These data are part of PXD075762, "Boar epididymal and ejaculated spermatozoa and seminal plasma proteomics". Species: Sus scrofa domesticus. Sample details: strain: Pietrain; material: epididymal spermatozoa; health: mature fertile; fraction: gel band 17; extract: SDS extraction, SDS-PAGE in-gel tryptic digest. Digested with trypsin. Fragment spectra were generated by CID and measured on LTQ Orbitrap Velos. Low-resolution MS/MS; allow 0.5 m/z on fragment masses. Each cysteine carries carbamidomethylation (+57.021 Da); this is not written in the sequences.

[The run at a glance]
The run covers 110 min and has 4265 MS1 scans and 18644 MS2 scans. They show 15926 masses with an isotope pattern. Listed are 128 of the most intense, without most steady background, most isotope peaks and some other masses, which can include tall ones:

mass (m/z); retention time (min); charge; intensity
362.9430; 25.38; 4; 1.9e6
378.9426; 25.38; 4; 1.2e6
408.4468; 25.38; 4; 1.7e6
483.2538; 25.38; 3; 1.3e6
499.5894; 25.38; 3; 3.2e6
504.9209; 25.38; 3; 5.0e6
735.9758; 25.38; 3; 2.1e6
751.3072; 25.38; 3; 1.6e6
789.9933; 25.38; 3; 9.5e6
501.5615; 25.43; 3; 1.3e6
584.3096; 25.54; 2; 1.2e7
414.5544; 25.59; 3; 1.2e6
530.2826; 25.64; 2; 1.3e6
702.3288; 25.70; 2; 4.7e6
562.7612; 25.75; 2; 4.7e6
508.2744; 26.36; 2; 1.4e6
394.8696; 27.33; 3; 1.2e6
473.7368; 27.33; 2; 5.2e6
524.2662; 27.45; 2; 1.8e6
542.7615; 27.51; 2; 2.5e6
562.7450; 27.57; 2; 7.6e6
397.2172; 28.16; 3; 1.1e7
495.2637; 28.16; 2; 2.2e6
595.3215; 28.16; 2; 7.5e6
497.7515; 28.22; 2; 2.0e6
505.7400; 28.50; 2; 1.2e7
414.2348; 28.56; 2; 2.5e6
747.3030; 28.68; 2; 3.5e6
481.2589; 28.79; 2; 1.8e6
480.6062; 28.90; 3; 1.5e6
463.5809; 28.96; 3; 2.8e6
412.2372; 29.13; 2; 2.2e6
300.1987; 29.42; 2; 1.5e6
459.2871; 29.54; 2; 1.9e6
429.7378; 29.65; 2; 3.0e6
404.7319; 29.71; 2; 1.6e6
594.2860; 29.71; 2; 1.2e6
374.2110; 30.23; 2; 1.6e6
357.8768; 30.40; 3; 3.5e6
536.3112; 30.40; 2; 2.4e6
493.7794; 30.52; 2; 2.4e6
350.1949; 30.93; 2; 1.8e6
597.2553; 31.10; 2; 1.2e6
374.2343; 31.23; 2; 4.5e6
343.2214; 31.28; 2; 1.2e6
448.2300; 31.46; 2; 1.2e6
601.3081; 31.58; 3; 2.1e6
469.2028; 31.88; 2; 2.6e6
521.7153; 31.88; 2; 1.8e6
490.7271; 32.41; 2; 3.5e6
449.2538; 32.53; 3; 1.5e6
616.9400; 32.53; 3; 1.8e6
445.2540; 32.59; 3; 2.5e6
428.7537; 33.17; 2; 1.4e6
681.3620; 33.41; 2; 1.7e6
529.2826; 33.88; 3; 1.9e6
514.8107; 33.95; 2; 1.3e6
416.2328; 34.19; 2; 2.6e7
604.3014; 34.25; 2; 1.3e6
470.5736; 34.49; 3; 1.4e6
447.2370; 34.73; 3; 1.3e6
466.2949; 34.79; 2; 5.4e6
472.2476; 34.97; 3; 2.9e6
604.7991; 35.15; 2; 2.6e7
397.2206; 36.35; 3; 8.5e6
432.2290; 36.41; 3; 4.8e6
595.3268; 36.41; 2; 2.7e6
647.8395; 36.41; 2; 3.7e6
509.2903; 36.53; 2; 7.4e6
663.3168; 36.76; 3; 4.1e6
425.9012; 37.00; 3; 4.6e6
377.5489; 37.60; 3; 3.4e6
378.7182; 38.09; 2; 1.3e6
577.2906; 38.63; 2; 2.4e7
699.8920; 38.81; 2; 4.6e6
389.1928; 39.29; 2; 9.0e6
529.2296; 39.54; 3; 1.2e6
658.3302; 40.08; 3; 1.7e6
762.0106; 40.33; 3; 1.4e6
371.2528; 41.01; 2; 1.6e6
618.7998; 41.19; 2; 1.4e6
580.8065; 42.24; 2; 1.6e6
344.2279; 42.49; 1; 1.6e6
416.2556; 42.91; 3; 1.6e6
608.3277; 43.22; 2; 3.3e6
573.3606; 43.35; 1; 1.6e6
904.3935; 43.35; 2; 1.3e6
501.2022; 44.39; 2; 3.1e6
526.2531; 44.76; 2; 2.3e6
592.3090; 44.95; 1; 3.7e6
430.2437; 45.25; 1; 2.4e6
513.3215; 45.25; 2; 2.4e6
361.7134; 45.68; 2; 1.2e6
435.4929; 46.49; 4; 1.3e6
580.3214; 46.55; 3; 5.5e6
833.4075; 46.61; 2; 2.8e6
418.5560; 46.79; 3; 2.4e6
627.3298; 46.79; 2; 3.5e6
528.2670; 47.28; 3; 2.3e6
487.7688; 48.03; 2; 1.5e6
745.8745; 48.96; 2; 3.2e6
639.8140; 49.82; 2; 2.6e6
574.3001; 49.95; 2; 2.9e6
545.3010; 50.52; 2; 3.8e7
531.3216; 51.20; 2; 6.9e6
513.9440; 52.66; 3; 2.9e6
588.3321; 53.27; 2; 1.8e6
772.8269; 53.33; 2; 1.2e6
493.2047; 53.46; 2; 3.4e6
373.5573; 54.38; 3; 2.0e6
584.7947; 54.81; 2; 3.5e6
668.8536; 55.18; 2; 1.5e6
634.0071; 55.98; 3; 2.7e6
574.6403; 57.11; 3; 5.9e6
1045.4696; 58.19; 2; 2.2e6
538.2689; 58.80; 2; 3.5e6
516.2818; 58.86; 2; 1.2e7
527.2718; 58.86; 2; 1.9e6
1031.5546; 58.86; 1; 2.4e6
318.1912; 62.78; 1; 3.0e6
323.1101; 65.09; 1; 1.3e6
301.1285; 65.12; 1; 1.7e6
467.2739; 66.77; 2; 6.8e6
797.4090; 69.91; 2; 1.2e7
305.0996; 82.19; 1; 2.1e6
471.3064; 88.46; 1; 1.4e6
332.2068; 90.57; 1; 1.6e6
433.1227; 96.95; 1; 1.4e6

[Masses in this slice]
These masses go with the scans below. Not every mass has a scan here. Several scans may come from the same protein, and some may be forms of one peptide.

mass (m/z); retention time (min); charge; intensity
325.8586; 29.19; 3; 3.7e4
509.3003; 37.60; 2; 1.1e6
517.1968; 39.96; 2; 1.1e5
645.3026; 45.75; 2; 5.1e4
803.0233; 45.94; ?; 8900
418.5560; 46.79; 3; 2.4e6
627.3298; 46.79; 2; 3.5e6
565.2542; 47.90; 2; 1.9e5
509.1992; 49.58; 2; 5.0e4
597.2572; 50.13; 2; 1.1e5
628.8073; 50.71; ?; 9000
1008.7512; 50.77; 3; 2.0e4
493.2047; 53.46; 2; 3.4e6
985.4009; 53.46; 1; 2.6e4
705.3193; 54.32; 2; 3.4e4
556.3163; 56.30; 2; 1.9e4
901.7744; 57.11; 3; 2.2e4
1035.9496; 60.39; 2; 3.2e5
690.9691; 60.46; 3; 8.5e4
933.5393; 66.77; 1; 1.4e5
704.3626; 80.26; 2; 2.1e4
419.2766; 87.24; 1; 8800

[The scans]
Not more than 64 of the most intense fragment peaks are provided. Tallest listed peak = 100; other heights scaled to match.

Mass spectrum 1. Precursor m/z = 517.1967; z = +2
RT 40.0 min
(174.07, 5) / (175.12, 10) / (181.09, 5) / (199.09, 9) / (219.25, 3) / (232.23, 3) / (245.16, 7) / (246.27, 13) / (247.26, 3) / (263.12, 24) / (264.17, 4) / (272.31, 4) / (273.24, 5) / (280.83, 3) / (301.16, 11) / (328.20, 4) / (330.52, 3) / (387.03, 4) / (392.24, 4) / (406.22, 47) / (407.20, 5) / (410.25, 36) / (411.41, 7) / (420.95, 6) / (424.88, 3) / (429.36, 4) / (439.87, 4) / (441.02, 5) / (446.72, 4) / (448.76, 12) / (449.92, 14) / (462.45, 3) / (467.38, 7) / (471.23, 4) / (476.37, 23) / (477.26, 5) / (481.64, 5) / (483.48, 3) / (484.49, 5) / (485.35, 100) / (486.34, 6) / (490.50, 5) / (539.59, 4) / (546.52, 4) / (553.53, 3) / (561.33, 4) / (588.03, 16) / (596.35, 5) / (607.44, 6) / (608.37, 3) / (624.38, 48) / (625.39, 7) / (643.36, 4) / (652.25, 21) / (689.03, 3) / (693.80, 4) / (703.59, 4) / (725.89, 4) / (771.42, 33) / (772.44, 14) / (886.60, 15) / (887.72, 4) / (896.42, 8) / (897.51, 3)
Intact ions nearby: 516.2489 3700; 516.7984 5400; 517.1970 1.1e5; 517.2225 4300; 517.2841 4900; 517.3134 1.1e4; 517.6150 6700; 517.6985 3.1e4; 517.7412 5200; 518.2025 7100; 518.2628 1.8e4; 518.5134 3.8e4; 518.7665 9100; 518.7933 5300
Putative peptide: M[Oxidation]DFW[Dioxidation]CAR (good, 90%)
Source protein: Acrosin-binding protein (ACRBP, Q29016)
Peak assignments:
175.12  y1
246.27  y2
406.22  y3
624.38  y4
771.42  y5
886.60  y6
263.12  b2
410.25  b3
245.16  b2-18
392.24  b3-18
407.20  y3 M+1
411.41  b3 M+1
625.39  y4 M+1
772.44  y5 M+1
887.72  y6 M+1

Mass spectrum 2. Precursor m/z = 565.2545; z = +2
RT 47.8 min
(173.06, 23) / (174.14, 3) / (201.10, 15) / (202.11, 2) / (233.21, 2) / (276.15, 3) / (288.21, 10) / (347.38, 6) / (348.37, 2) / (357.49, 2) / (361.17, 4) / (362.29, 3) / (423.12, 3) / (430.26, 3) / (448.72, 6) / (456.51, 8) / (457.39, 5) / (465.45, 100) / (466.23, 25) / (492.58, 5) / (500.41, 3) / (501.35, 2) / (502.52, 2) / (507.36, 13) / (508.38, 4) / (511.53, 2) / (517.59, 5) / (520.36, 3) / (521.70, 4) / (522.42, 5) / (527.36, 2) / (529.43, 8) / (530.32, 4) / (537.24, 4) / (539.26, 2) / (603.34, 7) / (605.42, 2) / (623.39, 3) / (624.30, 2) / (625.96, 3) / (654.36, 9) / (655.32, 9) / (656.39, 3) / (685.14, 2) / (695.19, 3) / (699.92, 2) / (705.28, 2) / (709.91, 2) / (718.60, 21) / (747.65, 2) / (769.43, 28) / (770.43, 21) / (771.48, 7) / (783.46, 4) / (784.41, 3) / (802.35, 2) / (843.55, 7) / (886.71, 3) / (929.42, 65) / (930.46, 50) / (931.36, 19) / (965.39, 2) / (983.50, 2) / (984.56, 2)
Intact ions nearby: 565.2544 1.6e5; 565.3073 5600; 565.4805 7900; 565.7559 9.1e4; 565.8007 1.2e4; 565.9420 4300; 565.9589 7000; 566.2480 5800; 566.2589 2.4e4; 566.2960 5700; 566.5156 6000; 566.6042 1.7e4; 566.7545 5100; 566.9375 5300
Putative peptide: SLCDFCSLK (firm, 99%)
Source protein: Acrosin-binding protein (ACRBP, Q29016)
Peak assignments:
347.38  y3
507.36  y4
654.36  y5
769.43  y6
929.42  y7
465.45  y7^2
201.10  b2
361.17  b3
623.39  b5
783.46  b6
983.50  b8
965.39  b8-18
173.06  a2
508.38  y4 M+1

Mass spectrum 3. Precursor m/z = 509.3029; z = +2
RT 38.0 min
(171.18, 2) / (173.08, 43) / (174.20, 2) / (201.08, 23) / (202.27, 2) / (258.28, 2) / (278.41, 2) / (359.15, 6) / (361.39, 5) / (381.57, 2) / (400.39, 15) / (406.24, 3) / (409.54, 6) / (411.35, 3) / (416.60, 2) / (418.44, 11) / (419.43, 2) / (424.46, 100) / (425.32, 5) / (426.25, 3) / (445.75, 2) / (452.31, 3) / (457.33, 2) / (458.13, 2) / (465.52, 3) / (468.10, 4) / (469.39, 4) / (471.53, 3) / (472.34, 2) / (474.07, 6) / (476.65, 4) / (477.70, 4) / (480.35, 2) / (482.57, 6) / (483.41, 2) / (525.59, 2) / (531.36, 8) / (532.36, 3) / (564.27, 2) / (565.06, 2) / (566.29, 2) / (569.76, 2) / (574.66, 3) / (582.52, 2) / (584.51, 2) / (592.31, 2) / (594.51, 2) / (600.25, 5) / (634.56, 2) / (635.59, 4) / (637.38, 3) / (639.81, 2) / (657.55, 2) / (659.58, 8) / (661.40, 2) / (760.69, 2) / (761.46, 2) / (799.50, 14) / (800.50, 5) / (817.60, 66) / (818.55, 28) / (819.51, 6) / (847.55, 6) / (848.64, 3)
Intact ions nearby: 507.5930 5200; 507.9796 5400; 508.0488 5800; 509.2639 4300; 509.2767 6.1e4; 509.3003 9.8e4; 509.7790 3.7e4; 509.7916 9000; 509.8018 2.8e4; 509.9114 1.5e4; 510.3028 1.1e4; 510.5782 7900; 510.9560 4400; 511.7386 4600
Putative peptide: SIGTQIGTLK (firm, 99%)
Source protein: Acrosin-binding protein (ACRBP, Q29016)
Peak assignments:
361.39  y3
418.44  y4
531.36  y5
659.58  y6
817.60  y8
201.08  b2
359.15  b4
657.55  b7
799.50  y8-18
469.39  b5-18
582.52  b6-18
173.08  a2
400.39  y4-18 or y8-18^2
419.43  y4 M+1
532.36  y5 M+1
818.55  y8 M+1

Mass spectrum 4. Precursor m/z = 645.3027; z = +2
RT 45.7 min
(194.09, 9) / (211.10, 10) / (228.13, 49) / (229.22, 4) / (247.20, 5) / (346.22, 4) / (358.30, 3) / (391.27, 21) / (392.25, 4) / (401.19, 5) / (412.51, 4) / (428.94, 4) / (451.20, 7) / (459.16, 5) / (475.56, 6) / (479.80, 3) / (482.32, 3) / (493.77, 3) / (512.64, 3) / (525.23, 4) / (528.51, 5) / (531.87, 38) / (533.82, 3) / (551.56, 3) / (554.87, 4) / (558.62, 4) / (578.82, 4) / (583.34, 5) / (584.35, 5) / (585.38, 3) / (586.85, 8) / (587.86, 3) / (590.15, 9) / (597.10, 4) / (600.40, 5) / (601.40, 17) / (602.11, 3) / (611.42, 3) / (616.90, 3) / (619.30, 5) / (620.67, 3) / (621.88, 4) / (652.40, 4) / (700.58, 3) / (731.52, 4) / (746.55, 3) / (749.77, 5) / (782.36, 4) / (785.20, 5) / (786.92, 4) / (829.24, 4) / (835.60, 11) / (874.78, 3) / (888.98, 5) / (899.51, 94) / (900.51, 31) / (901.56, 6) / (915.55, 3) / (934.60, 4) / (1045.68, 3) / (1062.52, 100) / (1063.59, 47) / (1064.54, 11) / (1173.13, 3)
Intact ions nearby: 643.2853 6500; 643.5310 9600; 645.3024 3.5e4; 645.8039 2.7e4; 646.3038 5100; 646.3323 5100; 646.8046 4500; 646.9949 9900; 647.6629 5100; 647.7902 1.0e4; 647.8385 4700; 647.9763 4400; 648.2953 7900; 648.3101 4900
Putative peptide: VQYPNYCAFK (firm, 99%)
Source protein: Acrosin-binding protein (ACRBP, Q29016)
Peak assignments:
525.23  y4
899.51  y7
1062.52  y8
531.87  y8^2
228.13  b2
391.27  b3
211.10  b2-17
584.35  b5-18
392.25  b3 M+1
900.51  y7 M+1
1063.59  y8 M+1

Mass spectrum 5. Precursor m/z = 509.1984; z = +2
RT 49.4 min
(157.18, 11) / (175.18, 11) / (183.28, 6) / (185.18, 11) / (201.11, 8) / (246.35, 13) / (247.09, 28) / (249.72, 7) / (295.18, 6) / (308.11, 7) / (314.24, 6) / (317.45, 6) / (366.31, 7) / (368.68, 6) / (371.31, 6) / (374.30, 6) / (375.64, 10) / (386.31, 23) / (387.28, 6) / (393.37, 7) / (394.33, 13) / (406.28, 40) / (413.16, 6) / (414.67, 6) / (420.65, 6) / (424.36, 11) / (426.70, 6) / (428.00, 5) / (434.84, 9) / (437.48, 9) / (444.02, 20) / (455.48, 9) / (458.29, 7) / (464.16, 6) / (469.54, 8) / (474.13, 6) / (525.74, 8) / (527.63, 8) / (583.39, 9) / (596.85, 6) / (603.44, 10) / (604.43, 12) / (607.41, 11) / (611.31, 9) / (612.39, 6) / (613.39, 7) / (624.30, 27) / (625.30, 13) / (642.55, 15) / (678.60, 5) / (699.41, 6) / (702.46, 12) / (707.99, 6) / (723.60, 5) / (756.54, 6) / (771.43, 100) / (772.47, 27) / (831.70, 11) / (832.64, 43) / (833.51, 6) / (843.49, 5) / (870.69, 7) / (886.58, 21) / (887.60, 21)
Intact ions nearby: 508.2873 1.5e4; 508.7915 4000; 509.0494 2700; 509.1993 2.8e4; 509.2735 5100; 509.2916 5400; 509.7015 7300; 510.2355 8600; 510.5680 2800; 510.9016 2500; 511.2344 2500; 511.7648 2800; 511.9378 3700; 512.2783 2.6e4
Relative to scan 1, this peptide measures about 16.00 Da lighter. Recurring here: scan 1's y1, y2, y3, y4, y5 and y6. Moved by the same mass: that scan's b2 to 247.09, b3 to 394.33.
Putative peptide: MDFW[Dioxidation]CAR (good, 90%)
Source protein: Acrosin-binding protein (ACRBP, Q29016)
Peak assignments:
175.18  y1
246.35  y2
406.28  y3
624.30  y4
771.43  y5
386.31  y5^2
886.58  y6
444.02  y6^2
247.09  b2
394.33  b3
843.49  b6
157.18  y1-18
607.41  y4-17
366.31  a3
625.30  y4 M+1

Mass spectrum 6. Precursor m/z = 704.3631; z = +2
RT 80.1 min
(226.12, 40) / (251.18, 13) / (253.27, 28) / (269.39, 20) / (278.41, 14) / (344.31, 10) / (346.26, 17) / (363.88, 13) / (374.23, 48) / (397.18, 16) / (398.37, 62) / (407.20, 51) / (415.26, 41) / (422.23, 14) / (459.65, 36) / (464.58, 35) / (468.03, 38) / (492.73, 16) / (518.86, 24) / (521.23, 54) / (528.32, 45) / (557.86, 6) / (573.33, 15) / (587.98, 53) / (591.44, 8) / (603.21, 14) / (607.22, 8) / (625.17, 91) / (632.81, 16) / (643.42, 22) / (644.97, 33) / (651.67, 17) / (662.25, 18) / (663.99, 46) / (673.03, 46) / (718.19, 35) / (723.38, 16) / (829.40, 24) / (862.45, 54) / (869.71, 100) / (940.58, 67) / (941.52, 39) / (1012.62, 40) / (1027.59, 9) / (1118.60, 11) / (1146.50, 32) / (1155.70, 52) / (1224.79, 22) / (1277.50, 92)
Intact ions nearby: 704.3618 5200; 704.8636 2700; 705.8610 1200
Putative peptide: TPFISPLLASQSM[Oxidation] (firm, 99%)
Source protein: Acrosin-binding protein (ACRBP, Q29016)
Peak assignments:
253.27  y2
468.03  y4
862.45  y8
346.26  b3
643.42  b6
869.71  b8
940.58  b9
1027.59  b10
1155.70  b11
528.32  b5-18
1224.79  b12-18
941.52  b9 M+1

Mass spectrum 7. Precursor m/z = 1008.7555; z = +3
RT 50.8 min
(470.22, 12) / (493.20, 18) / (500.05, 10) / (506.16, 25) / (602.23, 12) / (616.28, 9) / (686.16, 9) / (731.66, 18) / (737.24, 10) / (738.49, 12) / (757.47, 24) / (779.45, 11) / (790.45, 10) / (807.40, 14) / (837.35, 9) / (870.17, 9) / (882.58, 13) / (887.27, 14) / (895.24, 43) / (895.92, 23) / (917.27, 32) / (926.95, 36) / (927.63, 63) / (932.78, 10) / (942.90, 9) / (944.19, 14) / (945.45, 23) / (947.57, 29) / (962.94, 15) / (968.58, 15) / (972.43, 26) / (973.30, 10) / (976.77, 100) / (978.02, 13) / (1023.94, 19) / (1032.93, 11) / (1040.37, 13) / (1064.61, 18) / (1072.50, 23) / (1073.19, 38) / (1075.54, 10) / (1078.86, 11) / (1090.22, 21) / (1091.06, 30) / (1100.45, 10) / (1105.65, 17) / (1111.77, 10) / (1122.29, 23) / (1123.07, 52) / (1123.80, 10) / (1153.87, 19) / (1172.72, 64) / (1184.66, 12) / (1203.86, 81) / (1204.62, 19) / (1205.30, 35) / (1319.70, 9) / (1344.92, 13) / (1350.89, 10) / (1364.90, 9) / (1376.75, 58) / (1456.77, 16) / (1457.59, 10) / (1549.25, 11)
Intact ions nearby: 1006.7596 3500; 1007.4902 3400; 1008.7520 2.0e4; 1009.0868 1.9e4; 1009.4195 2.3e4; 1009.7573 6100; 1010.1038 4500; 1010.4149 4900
Putative peptide: ICDTEYVQYPNYCAFKSQQCM[Oxidation]M[Oxidation]R (tentative, 40%)
Source protein: Acrosin-binding protein (ACRBP, Q29016), if the peptide is right
Peak assignments:
757.47  y5
972.43  y7
1100.45  y8
926.95  y14^2
1072.50  y16^2
1122.29  y17^2
1203.86  y18^2
1172.72  b9
962.94  b15^2
973.30  y7 M+1

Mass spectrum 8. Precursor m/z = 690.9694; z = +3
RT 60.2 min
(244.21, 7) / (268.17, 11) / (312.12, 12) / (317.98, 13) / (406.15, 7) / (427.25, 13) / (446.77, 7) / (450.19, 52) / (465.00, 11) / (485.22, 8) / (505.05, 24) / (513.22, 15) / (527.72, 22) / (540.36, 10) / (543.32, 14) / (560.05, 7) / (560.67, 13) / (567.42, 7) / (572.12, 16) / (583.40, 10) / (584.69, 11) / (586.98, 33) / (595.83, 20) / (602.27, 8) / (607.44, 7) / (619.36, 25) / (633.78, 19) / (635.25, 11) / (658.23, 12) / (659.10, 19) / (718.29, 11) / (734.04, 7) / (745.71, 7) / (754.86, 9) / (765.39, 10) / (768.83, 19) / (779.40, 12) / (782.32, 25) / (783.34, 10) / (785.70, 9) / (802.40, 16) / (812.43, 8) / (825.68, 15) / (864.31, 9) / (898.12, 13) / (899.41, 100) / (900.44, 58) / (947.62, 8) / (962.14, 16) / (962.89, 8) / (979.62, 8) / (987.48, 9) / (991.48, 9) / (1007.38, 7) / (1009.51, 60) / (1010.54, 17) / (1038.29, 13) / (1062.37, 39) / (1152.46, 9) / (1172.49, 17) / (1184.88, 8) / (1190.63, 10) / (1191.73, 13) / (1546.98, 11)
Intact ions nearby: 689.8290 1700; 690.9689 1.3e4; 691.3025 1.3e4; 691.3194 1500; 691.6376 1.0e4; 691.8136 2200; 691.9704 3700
Against scan 4, the neutral mass is about 781.30 Da heavier. Shared peaks include scan 4's y7 and y8. Moved by the same mass: scan 4's b2 to 1009.51 (b8 here), b3 to 1172.49 (b9 here).
Putative peptide: ICDTEYVQYPNYCAFK (firm, 99%)
Source protein: Acrosin-binding protein (ACRBP, Q29016)
Peak assignments:
802.40  y6
899.41  y7
450.19  y7^2
1062.37  y8
1190.63  y9
595.83  y9^2
979.62  y15^2
619.36  b5
782.32  b6
1009.51  b8
1172.49  b9
586.98  b9^2
635.25  b10^2
962.89  b15^2
991.48  b8-18
783.34  b6 M+1
900.44  y7 M+1
1010.54  b8 M+1

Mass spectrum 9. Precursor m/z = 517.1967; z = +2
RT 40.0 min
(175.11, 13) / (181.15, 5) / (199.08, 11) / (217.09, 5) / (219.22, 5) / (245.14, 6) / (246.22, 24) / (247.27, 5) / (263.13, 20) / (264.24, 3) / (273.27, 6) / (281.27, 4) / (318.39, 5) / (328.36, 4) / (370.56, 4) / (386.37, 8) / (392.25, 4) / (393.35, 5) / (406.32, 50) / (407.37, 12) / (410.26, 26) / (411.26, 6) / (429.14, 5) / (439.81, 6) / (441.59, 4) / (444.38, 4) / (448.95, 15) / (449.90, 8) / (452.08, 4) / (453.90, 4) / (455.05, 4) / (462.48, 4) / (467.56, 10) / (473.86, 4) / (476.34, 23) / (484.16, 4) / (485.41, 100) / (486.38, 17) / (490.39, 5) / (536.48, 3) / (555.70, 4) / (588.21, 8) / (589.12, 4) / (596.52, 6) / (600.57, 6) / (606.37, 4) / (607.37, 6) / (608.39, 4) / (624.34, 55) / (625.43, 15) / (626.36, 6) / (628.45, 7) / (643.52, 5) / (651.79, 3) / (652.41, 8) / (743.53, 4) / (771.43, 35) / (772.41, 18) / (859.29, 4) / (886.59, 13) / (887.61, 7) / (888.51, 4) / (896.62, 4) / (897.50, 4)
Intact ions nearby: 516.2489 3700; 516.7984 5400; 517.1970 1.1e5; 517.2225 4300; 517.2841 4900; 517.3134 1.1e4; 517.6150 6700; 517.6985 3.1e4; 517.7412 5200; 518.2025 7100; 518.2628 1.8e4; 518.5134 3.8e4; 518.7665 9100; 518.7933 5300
Same precursor as scan 1 and at about the same time. The peaks in common include scan 1's b2, b3, y1, y2, y3, y4, y5 and y6.
Putative peptide: M[Oxidation]DFW[Dioxidation]CAR (good, 90%)
Source protein: Acrosin-binding protein (ACRBP, Q29016)
Peak assignments:
175.11  y1
246.22  y2
406.32  y3
624.34  y4
771.43  y5
886.59  y6
263.13  b2
410.26  b3
628.45  b4
859.29  b6
606.37  y4-18
607.37  y4-17
245.14  b2-18
392.25  b3-18
407.37  y3 M+1
411.26  b3 M+1
625.43  y4 M+1
772.41  y5 M+1
887.61  y6 M+1

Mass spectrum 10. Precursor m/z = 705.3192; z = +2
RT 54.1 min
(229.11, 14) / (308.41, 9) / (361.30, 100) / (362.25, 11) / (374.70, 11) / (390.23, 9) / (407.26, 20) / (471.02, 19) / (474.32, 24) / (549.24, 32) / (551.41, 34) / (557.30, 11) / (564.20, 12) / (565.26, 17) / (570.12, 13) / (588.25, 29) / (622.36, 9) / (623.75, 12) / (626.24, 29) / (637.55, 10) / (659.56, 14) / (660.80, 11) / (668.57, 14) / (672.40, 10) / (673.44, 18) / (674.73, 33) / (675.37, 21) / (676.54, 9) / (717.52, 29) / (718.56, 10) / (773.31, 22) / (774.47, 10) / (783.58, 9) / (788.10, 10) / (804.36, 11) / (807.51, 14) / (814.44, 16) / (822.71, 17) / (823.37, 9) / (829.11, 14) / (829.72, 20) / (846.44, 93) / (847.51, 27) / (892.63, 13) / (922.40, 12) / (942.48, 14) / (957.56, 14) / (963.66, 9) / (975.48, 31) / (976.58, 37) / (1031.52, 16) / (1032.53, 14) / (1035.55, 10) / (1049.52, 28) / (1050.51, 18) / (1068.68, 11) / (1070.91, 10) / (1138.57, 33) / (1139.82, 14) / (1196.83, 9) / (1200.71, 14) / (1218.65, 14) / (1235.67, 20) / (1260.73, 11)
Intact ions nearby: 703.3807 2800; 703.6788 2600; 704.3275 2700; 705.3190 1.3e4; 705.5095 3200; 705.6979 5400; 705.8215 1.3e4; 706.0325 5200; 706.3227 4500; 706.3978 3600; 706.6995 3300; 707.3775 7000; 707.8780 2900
Putative peptide: GDVYEEENIWR (firm, 99%)
Source protein: Acrosin-binding protein (ACRBP, Q29016)
Peak assignments:
361.30  y2
474.32  y3
588.25  y4
717.52  y5
846.44  y6
975.48  y7
1138.57  y8
564.20  b5
1049.52  b9
1235.67  b10
675.37  b6-18
804.36  b7-18
1031.52  b9-18
1218.65  b10-17
407.26  a4
362.25  y2 M+1
676.54  b6-18 M+1
718.56  y5 M+1
847.51  y6 M+1
1050.51  b9 M+1

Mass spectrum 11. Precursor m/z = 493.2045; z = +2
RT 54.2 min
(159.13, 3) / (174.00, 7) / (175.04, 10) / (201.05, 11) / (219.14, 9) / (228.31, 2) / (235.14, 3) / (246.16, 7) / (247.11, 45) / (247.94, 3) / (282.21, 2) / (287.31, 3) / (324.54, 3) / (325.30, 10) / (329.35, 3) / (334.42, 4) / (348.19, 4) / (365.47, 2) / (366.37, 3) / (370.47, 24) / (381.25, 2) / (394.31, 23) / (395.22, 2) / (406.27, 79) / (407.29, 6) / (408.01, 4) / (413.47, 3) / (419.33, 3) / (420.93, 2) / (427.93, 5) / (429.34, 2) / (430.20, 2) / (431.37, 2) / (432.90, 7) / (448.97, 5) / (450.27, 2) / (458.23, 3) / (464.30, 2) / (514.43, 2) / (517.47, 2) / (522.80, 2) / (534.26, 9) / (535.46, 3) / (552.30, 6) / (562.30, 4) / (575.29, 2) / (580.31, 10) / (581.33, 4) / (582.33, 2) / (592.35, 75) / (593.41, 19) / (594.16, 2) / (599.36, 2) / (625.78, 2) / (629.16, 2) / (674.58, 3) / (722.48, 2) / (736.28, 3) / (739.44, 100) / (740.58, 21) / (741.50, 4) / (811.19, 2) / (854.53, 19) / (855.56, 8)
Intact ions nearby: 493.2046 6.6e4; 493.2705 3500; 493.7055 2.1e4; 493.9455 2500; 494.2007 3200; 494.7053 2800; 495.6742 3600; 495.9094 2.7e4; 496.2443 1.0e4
Relative to scan 5, the neutral mass is about 31.99 Da lighter. Shared peaks include that scan's b2, b3, y1, y2 and y3. Moved by the same mass, divided by the ion's charge: that scan's y4 to 592.35, y5 to 739.44, y5^2 to 370.47, y6 to 854.53.
Putative peptide: MDFWCAR (firm, 99%)
Source protein: Acrosin-binding protein (ACRBP, Q29016)
Peak assignments:
175.04  y1
246.16  y2
406.27  y3
592.35  y4
739.44  y5
370.47  y5^2
854.53  y6
247.11  b2
394.31  b3
580.31  b4
562.30  b4-18
219.14  a2
366.37  a3
159.13  Imm-W
395.22  b3 M+1
407.29  y3 M+1
581.33  b4 M+1
593.41  y4 M+1
740.58  y5 M+1
855.56  y6 M+1

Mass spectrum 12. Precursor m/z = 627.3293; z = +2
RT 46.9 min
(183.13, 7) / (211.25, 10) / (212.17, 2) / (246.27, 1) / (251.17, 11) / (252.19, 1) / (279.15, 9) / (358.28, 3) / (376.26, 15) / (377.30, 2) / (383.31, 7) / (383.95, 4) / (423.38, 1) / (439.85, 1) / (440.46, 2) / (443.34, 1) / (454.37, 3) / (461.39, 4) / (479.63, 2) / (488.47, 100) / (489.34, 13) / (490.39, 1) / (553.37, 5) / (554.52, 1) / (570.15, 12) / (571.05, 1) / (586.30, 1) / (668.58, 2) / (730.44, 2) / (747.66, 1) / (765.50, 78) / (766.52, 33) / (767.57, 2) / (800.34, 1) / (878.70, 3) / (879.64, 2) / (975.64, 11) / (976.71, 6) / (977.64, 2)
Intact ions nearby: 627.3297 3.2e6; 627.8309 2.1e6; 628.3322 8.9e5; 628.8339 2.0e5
Putative peptide: DYPLPDVAHVK (firm, 99%)
Source protein: Cytochrome c oxidase subunit 4 (COX4I1, A0A5G2QPD2)
Peak assignments:
246.27  y2
383.31  y3
454.37  y4
553.37  y5
668.58  y6
765.50  y7
878.70  y8
975.64  y9
488.47  y9^2
570.15  y10^2
279.15  b2
376.26  b3
489.34  b4
358.28  b3-18
251.17  a2
461.39  a4
377.30  b3 M+1
490.39  b4 M+1
554.52  y5 M+1
766.52  y7 M+1
879.64  y8 M+1
976.71  y9 M+1

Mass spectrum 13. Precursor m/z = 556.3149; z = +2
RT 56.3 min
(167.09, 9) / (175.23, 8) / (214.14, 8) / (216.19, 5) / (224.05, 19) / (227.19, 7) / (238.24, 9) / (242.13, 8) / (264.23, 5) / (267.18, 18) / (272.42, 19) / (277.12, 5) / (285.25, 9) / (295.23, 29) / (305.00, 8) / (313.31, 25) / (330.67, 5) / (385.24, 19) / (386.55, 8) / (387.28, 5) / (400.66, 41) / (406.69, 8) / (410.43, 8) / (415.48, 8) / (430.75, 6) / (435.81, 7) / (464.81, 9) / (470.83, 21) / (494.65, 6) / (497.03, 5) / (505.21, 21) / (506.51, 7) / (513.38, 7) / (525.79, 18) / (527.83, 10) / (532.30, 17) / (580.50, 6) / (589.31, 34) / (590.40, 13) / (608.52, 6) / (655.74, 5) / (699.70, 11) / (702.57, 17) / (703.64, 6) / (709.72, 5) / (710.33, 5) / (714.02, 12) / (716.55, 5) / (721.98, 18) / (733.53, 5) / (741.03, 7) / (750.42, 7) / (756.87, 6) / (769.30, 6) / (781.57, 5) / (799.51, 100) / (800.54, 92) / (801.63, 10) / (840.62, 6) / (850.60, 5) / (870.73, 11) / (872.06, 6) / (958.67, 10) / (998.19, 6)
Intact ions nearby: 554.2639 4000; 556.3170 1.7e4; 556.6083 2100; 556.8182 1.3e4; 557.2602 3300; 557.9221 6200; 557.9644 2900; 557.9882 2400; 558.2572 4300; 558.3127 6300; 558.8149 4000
Putative peptide: GPSAPLGFIPR (firm, 99%)
Source protein: Chordin-like protein 2 isoform 1 (A0A480JPF6)
Peak assignments:
175.23  y1
272.42  y2
385.24  y3
532.30  y4
589.31  y5
702.57  y6
799.51  y7
400.66  y7^2
870.73  y8
435.81  y8^2
527.83  y10^2
242.13  b3
313.31  b4
410.43  b5
580.50  b7
840.62  b9
781.57  y7-18
224.05  b3-18
505.21  b6-18
214.14  a3
285.25  a4
295.23  b4-18 or y5^2
590.40  y5 M+1
703.64  y6 M+1

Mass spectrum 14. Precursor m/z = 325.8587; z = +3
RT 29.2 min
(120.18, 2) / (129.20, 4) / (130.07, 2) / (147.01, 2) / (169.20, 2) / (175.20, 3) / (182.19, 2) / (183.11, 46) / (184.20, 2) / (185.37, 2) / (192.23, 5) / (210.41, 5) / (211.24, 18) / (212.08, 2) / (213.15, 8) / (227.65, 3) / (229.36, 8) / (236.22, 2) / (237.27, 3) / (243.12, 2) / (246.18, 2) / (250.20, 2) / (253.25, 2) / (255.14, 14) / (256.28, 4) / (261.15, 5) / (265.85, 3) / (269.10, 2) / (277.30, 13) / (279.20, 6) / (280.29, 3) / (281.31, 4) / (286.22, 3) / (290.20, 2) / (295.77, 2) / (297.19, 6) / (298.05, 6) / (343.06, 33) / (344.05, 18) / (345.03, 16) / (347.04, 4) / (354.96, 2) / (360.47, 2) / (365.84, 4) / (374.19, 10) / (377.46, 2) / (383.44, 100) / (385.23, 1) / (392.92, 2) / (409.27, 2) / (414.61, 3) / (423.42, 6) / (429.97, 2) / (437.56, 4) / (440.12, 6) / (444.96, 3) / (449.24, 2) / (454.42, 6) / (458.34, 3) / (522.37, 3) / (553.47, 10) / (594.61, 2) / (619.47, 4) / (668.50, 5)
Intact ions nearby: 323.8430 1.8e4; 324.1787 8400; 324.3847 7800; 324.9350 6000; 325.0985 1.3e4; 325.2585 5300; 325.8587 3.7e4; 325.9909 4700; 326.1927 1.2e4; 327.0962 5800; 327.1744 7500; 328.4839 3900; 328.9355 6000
Compared with scan 12, this peptide measures about 278.09 Da lighter. The peaks in common include scan 12's y4, y5 and y6. Moved by the same mass: that scan's b4 to 211.24 (b2 here).
Putative peptide: PLPDVAHVK (firm, 99%)
Source protein: Cytochrome c oxidase subunit 4 (COX4I1, A0A5G2QPD2)
Peak assignments:
454.42  y4
553.47  y5
277.30  y5^2
668.50  y6
211.24  b2
423.42  b4
522.37  b5
365.84  b7^2
129.20  y1-18
383.44  y3 or y7^2

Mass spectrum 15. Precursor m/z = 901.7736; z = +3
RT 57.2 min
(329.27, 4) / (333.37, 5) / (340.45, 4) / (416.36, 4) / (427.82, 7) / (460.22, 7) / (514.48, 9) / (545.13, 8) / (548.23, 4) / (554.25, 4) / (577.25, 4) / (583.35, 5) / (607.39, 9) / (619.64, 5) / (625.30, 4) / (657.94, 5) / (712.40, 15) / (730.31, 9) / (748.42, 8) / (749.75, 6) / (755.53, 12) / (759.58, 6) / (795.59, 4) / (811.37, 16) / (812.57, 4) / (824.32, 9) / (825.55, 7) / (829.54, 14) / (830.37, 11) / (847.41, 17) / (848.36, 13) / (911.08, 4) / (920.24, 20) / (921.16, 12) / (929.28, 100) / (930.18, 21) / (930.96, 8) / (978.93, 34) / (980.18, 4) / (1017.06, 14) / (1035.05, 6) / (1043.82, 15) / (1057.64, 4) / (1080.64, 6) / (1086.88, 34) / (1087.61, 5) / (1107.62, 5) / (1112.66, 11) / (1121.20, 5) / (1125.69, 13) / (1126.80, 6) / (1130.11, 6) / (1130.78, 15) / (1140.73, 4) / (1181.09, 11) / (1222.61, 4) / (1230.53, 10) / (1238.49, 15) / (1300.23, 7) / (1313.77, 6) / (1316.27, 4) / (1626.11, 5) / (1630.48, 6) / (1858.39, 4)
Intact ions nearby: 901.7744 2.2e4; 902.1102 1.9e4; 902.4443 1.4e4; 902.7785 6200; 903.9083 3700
Putative peptide: EVDTSSEVPITTMTSPVSSHITATGR (firm, 99%)
Source protein: Acrosin-binding protein (ACRBP, Q29016)
Peak assignments:
333.37  y3
755.53  y7
1125.69  y11
1313.77  y13
824.32  y16^2
929.28  y18^2
978.93  y19^2
1086.88  y21^2
1130.11  y22^2
1181.09  y23^2
1238.49  y24^2
748.42  b7
847.41  b8
1057.64  b10
1043.82  b20^2
1107.62  y11-18
920.24  y18-18^2
1121.20  y22-18^2
730.31  b7-18
1140.73  b11-18
829.54  b16-18^2 or b8-18
1126.80  y11 M+1

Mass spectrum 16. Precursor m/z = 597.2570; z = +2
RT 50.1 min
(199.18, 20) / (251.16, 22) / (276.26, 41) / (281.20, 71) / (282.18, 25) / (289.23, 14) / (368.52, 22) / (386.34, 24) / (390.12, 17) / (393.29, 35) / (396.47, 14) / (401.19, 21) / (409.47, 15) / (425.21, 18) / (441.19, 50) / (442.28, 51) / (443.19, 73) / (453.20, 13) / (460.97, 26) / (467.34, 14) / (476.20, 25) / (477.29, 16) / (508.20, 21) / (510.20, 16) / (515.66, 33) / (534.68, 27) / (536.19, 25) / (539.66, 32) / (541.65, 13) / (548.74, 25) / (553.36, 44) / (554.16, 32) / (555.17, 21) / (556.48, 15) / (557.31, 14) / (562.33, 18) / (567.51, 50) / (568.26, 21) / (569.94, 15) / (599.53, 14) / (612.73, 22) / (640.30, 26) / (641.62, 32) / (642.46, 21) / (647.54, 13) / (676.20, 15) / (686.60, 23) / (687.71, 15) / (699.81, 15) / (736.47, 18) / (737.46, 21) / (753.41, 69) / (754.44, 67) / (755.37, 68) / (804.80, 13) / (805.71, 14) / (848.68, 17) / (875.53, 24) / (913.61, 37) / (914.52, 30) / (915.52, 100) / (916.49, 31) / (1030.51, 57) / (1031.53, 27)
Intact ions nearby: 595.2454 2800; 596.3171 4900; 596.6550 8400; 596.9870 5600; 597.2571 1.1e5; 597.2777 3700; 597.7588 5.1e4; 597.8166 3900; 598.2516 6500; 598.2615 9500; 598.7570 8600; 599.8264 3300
Putative peptide: HLAACSLCDF (firm, 99%)
Source protein: Acrosin-binding protein (ACRBP, Q29016)
Peak assignments:
281.20  y2
441.19  y3
251.16  b2
393.29  b4
553.36  b5
640.30  b6
753.41  b7

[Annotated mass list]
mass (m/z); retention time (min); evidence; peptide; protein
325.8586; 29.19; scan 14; PLPDVAHVK; COX4I1
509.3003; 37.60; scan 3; SIGTQIGTLK; ACRBP
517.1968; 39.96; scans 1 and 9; M[Oxidation]DFW[Dioxidation]CAR; ACRBP
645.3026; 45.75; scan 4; VQYPNYCAFK; ACRBP
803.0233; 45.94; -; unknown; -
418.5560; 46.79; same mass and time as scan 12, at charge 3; DYPLPDVAHVK; COX4I1
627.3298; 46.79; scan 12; DYPLPDVAHVK; COX4I1
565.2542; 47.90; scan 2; SLCDFCSLK; ACRBP
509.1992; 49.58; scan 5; MDFW[Dioxidation]CAR; ACRBP
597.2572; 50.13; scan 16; HLAACSLCDF; ACRBP
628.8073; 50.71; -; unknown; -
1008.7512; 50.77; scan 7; ICDTEYVQYPNYCAFKSQQCM[Oxidation]M[Oxidation]R (only a guess); ACRBP, if the peptide is right
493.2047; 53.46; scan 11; MDFWCAR; ACRBP
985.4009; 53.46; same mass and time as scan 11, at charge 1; MDFWCAR; ACRBP
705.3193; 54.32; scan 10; GDVYEEENIWR; ACRBP
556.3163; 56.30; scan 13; GPSAPLGFIPR; Chordin-like protein 2 isoform 1 (A0A480JPF6)
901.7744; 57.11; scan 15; EVDTSSEVPITTMTSPVSSHITATGR; ACRBP
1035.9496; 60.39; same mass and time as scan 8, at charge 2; ICDTEYVQYPNYCAFK; ACRBP
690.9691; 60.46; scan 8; ICDTEYVQYPNYCAFK; ACRBP
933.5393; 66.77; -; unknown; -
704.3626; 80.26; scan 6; TPFISPLLASQSM[Oxidation]; ACRBP
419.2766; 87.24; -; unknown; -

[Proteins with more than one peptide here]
- Scans 1, 2, 3, 4, 5, 6, 8, 9, 10, 11, 15 and 16: 9 peptides of Acrosin-binding protein (ACRBP, Q29016). These scans cover residues 137-162, 295-305, 364-377, 398-420, 435-441 and 472-487 of its 539 residues. Scan 7 may belong here too.
- Scans 12 and 14: 2 peptides of Cytochrome c oxidase subunit 4 (COX4I1, A0A5G2QPD2). These scans cover residues 77-87 of its 203 residues.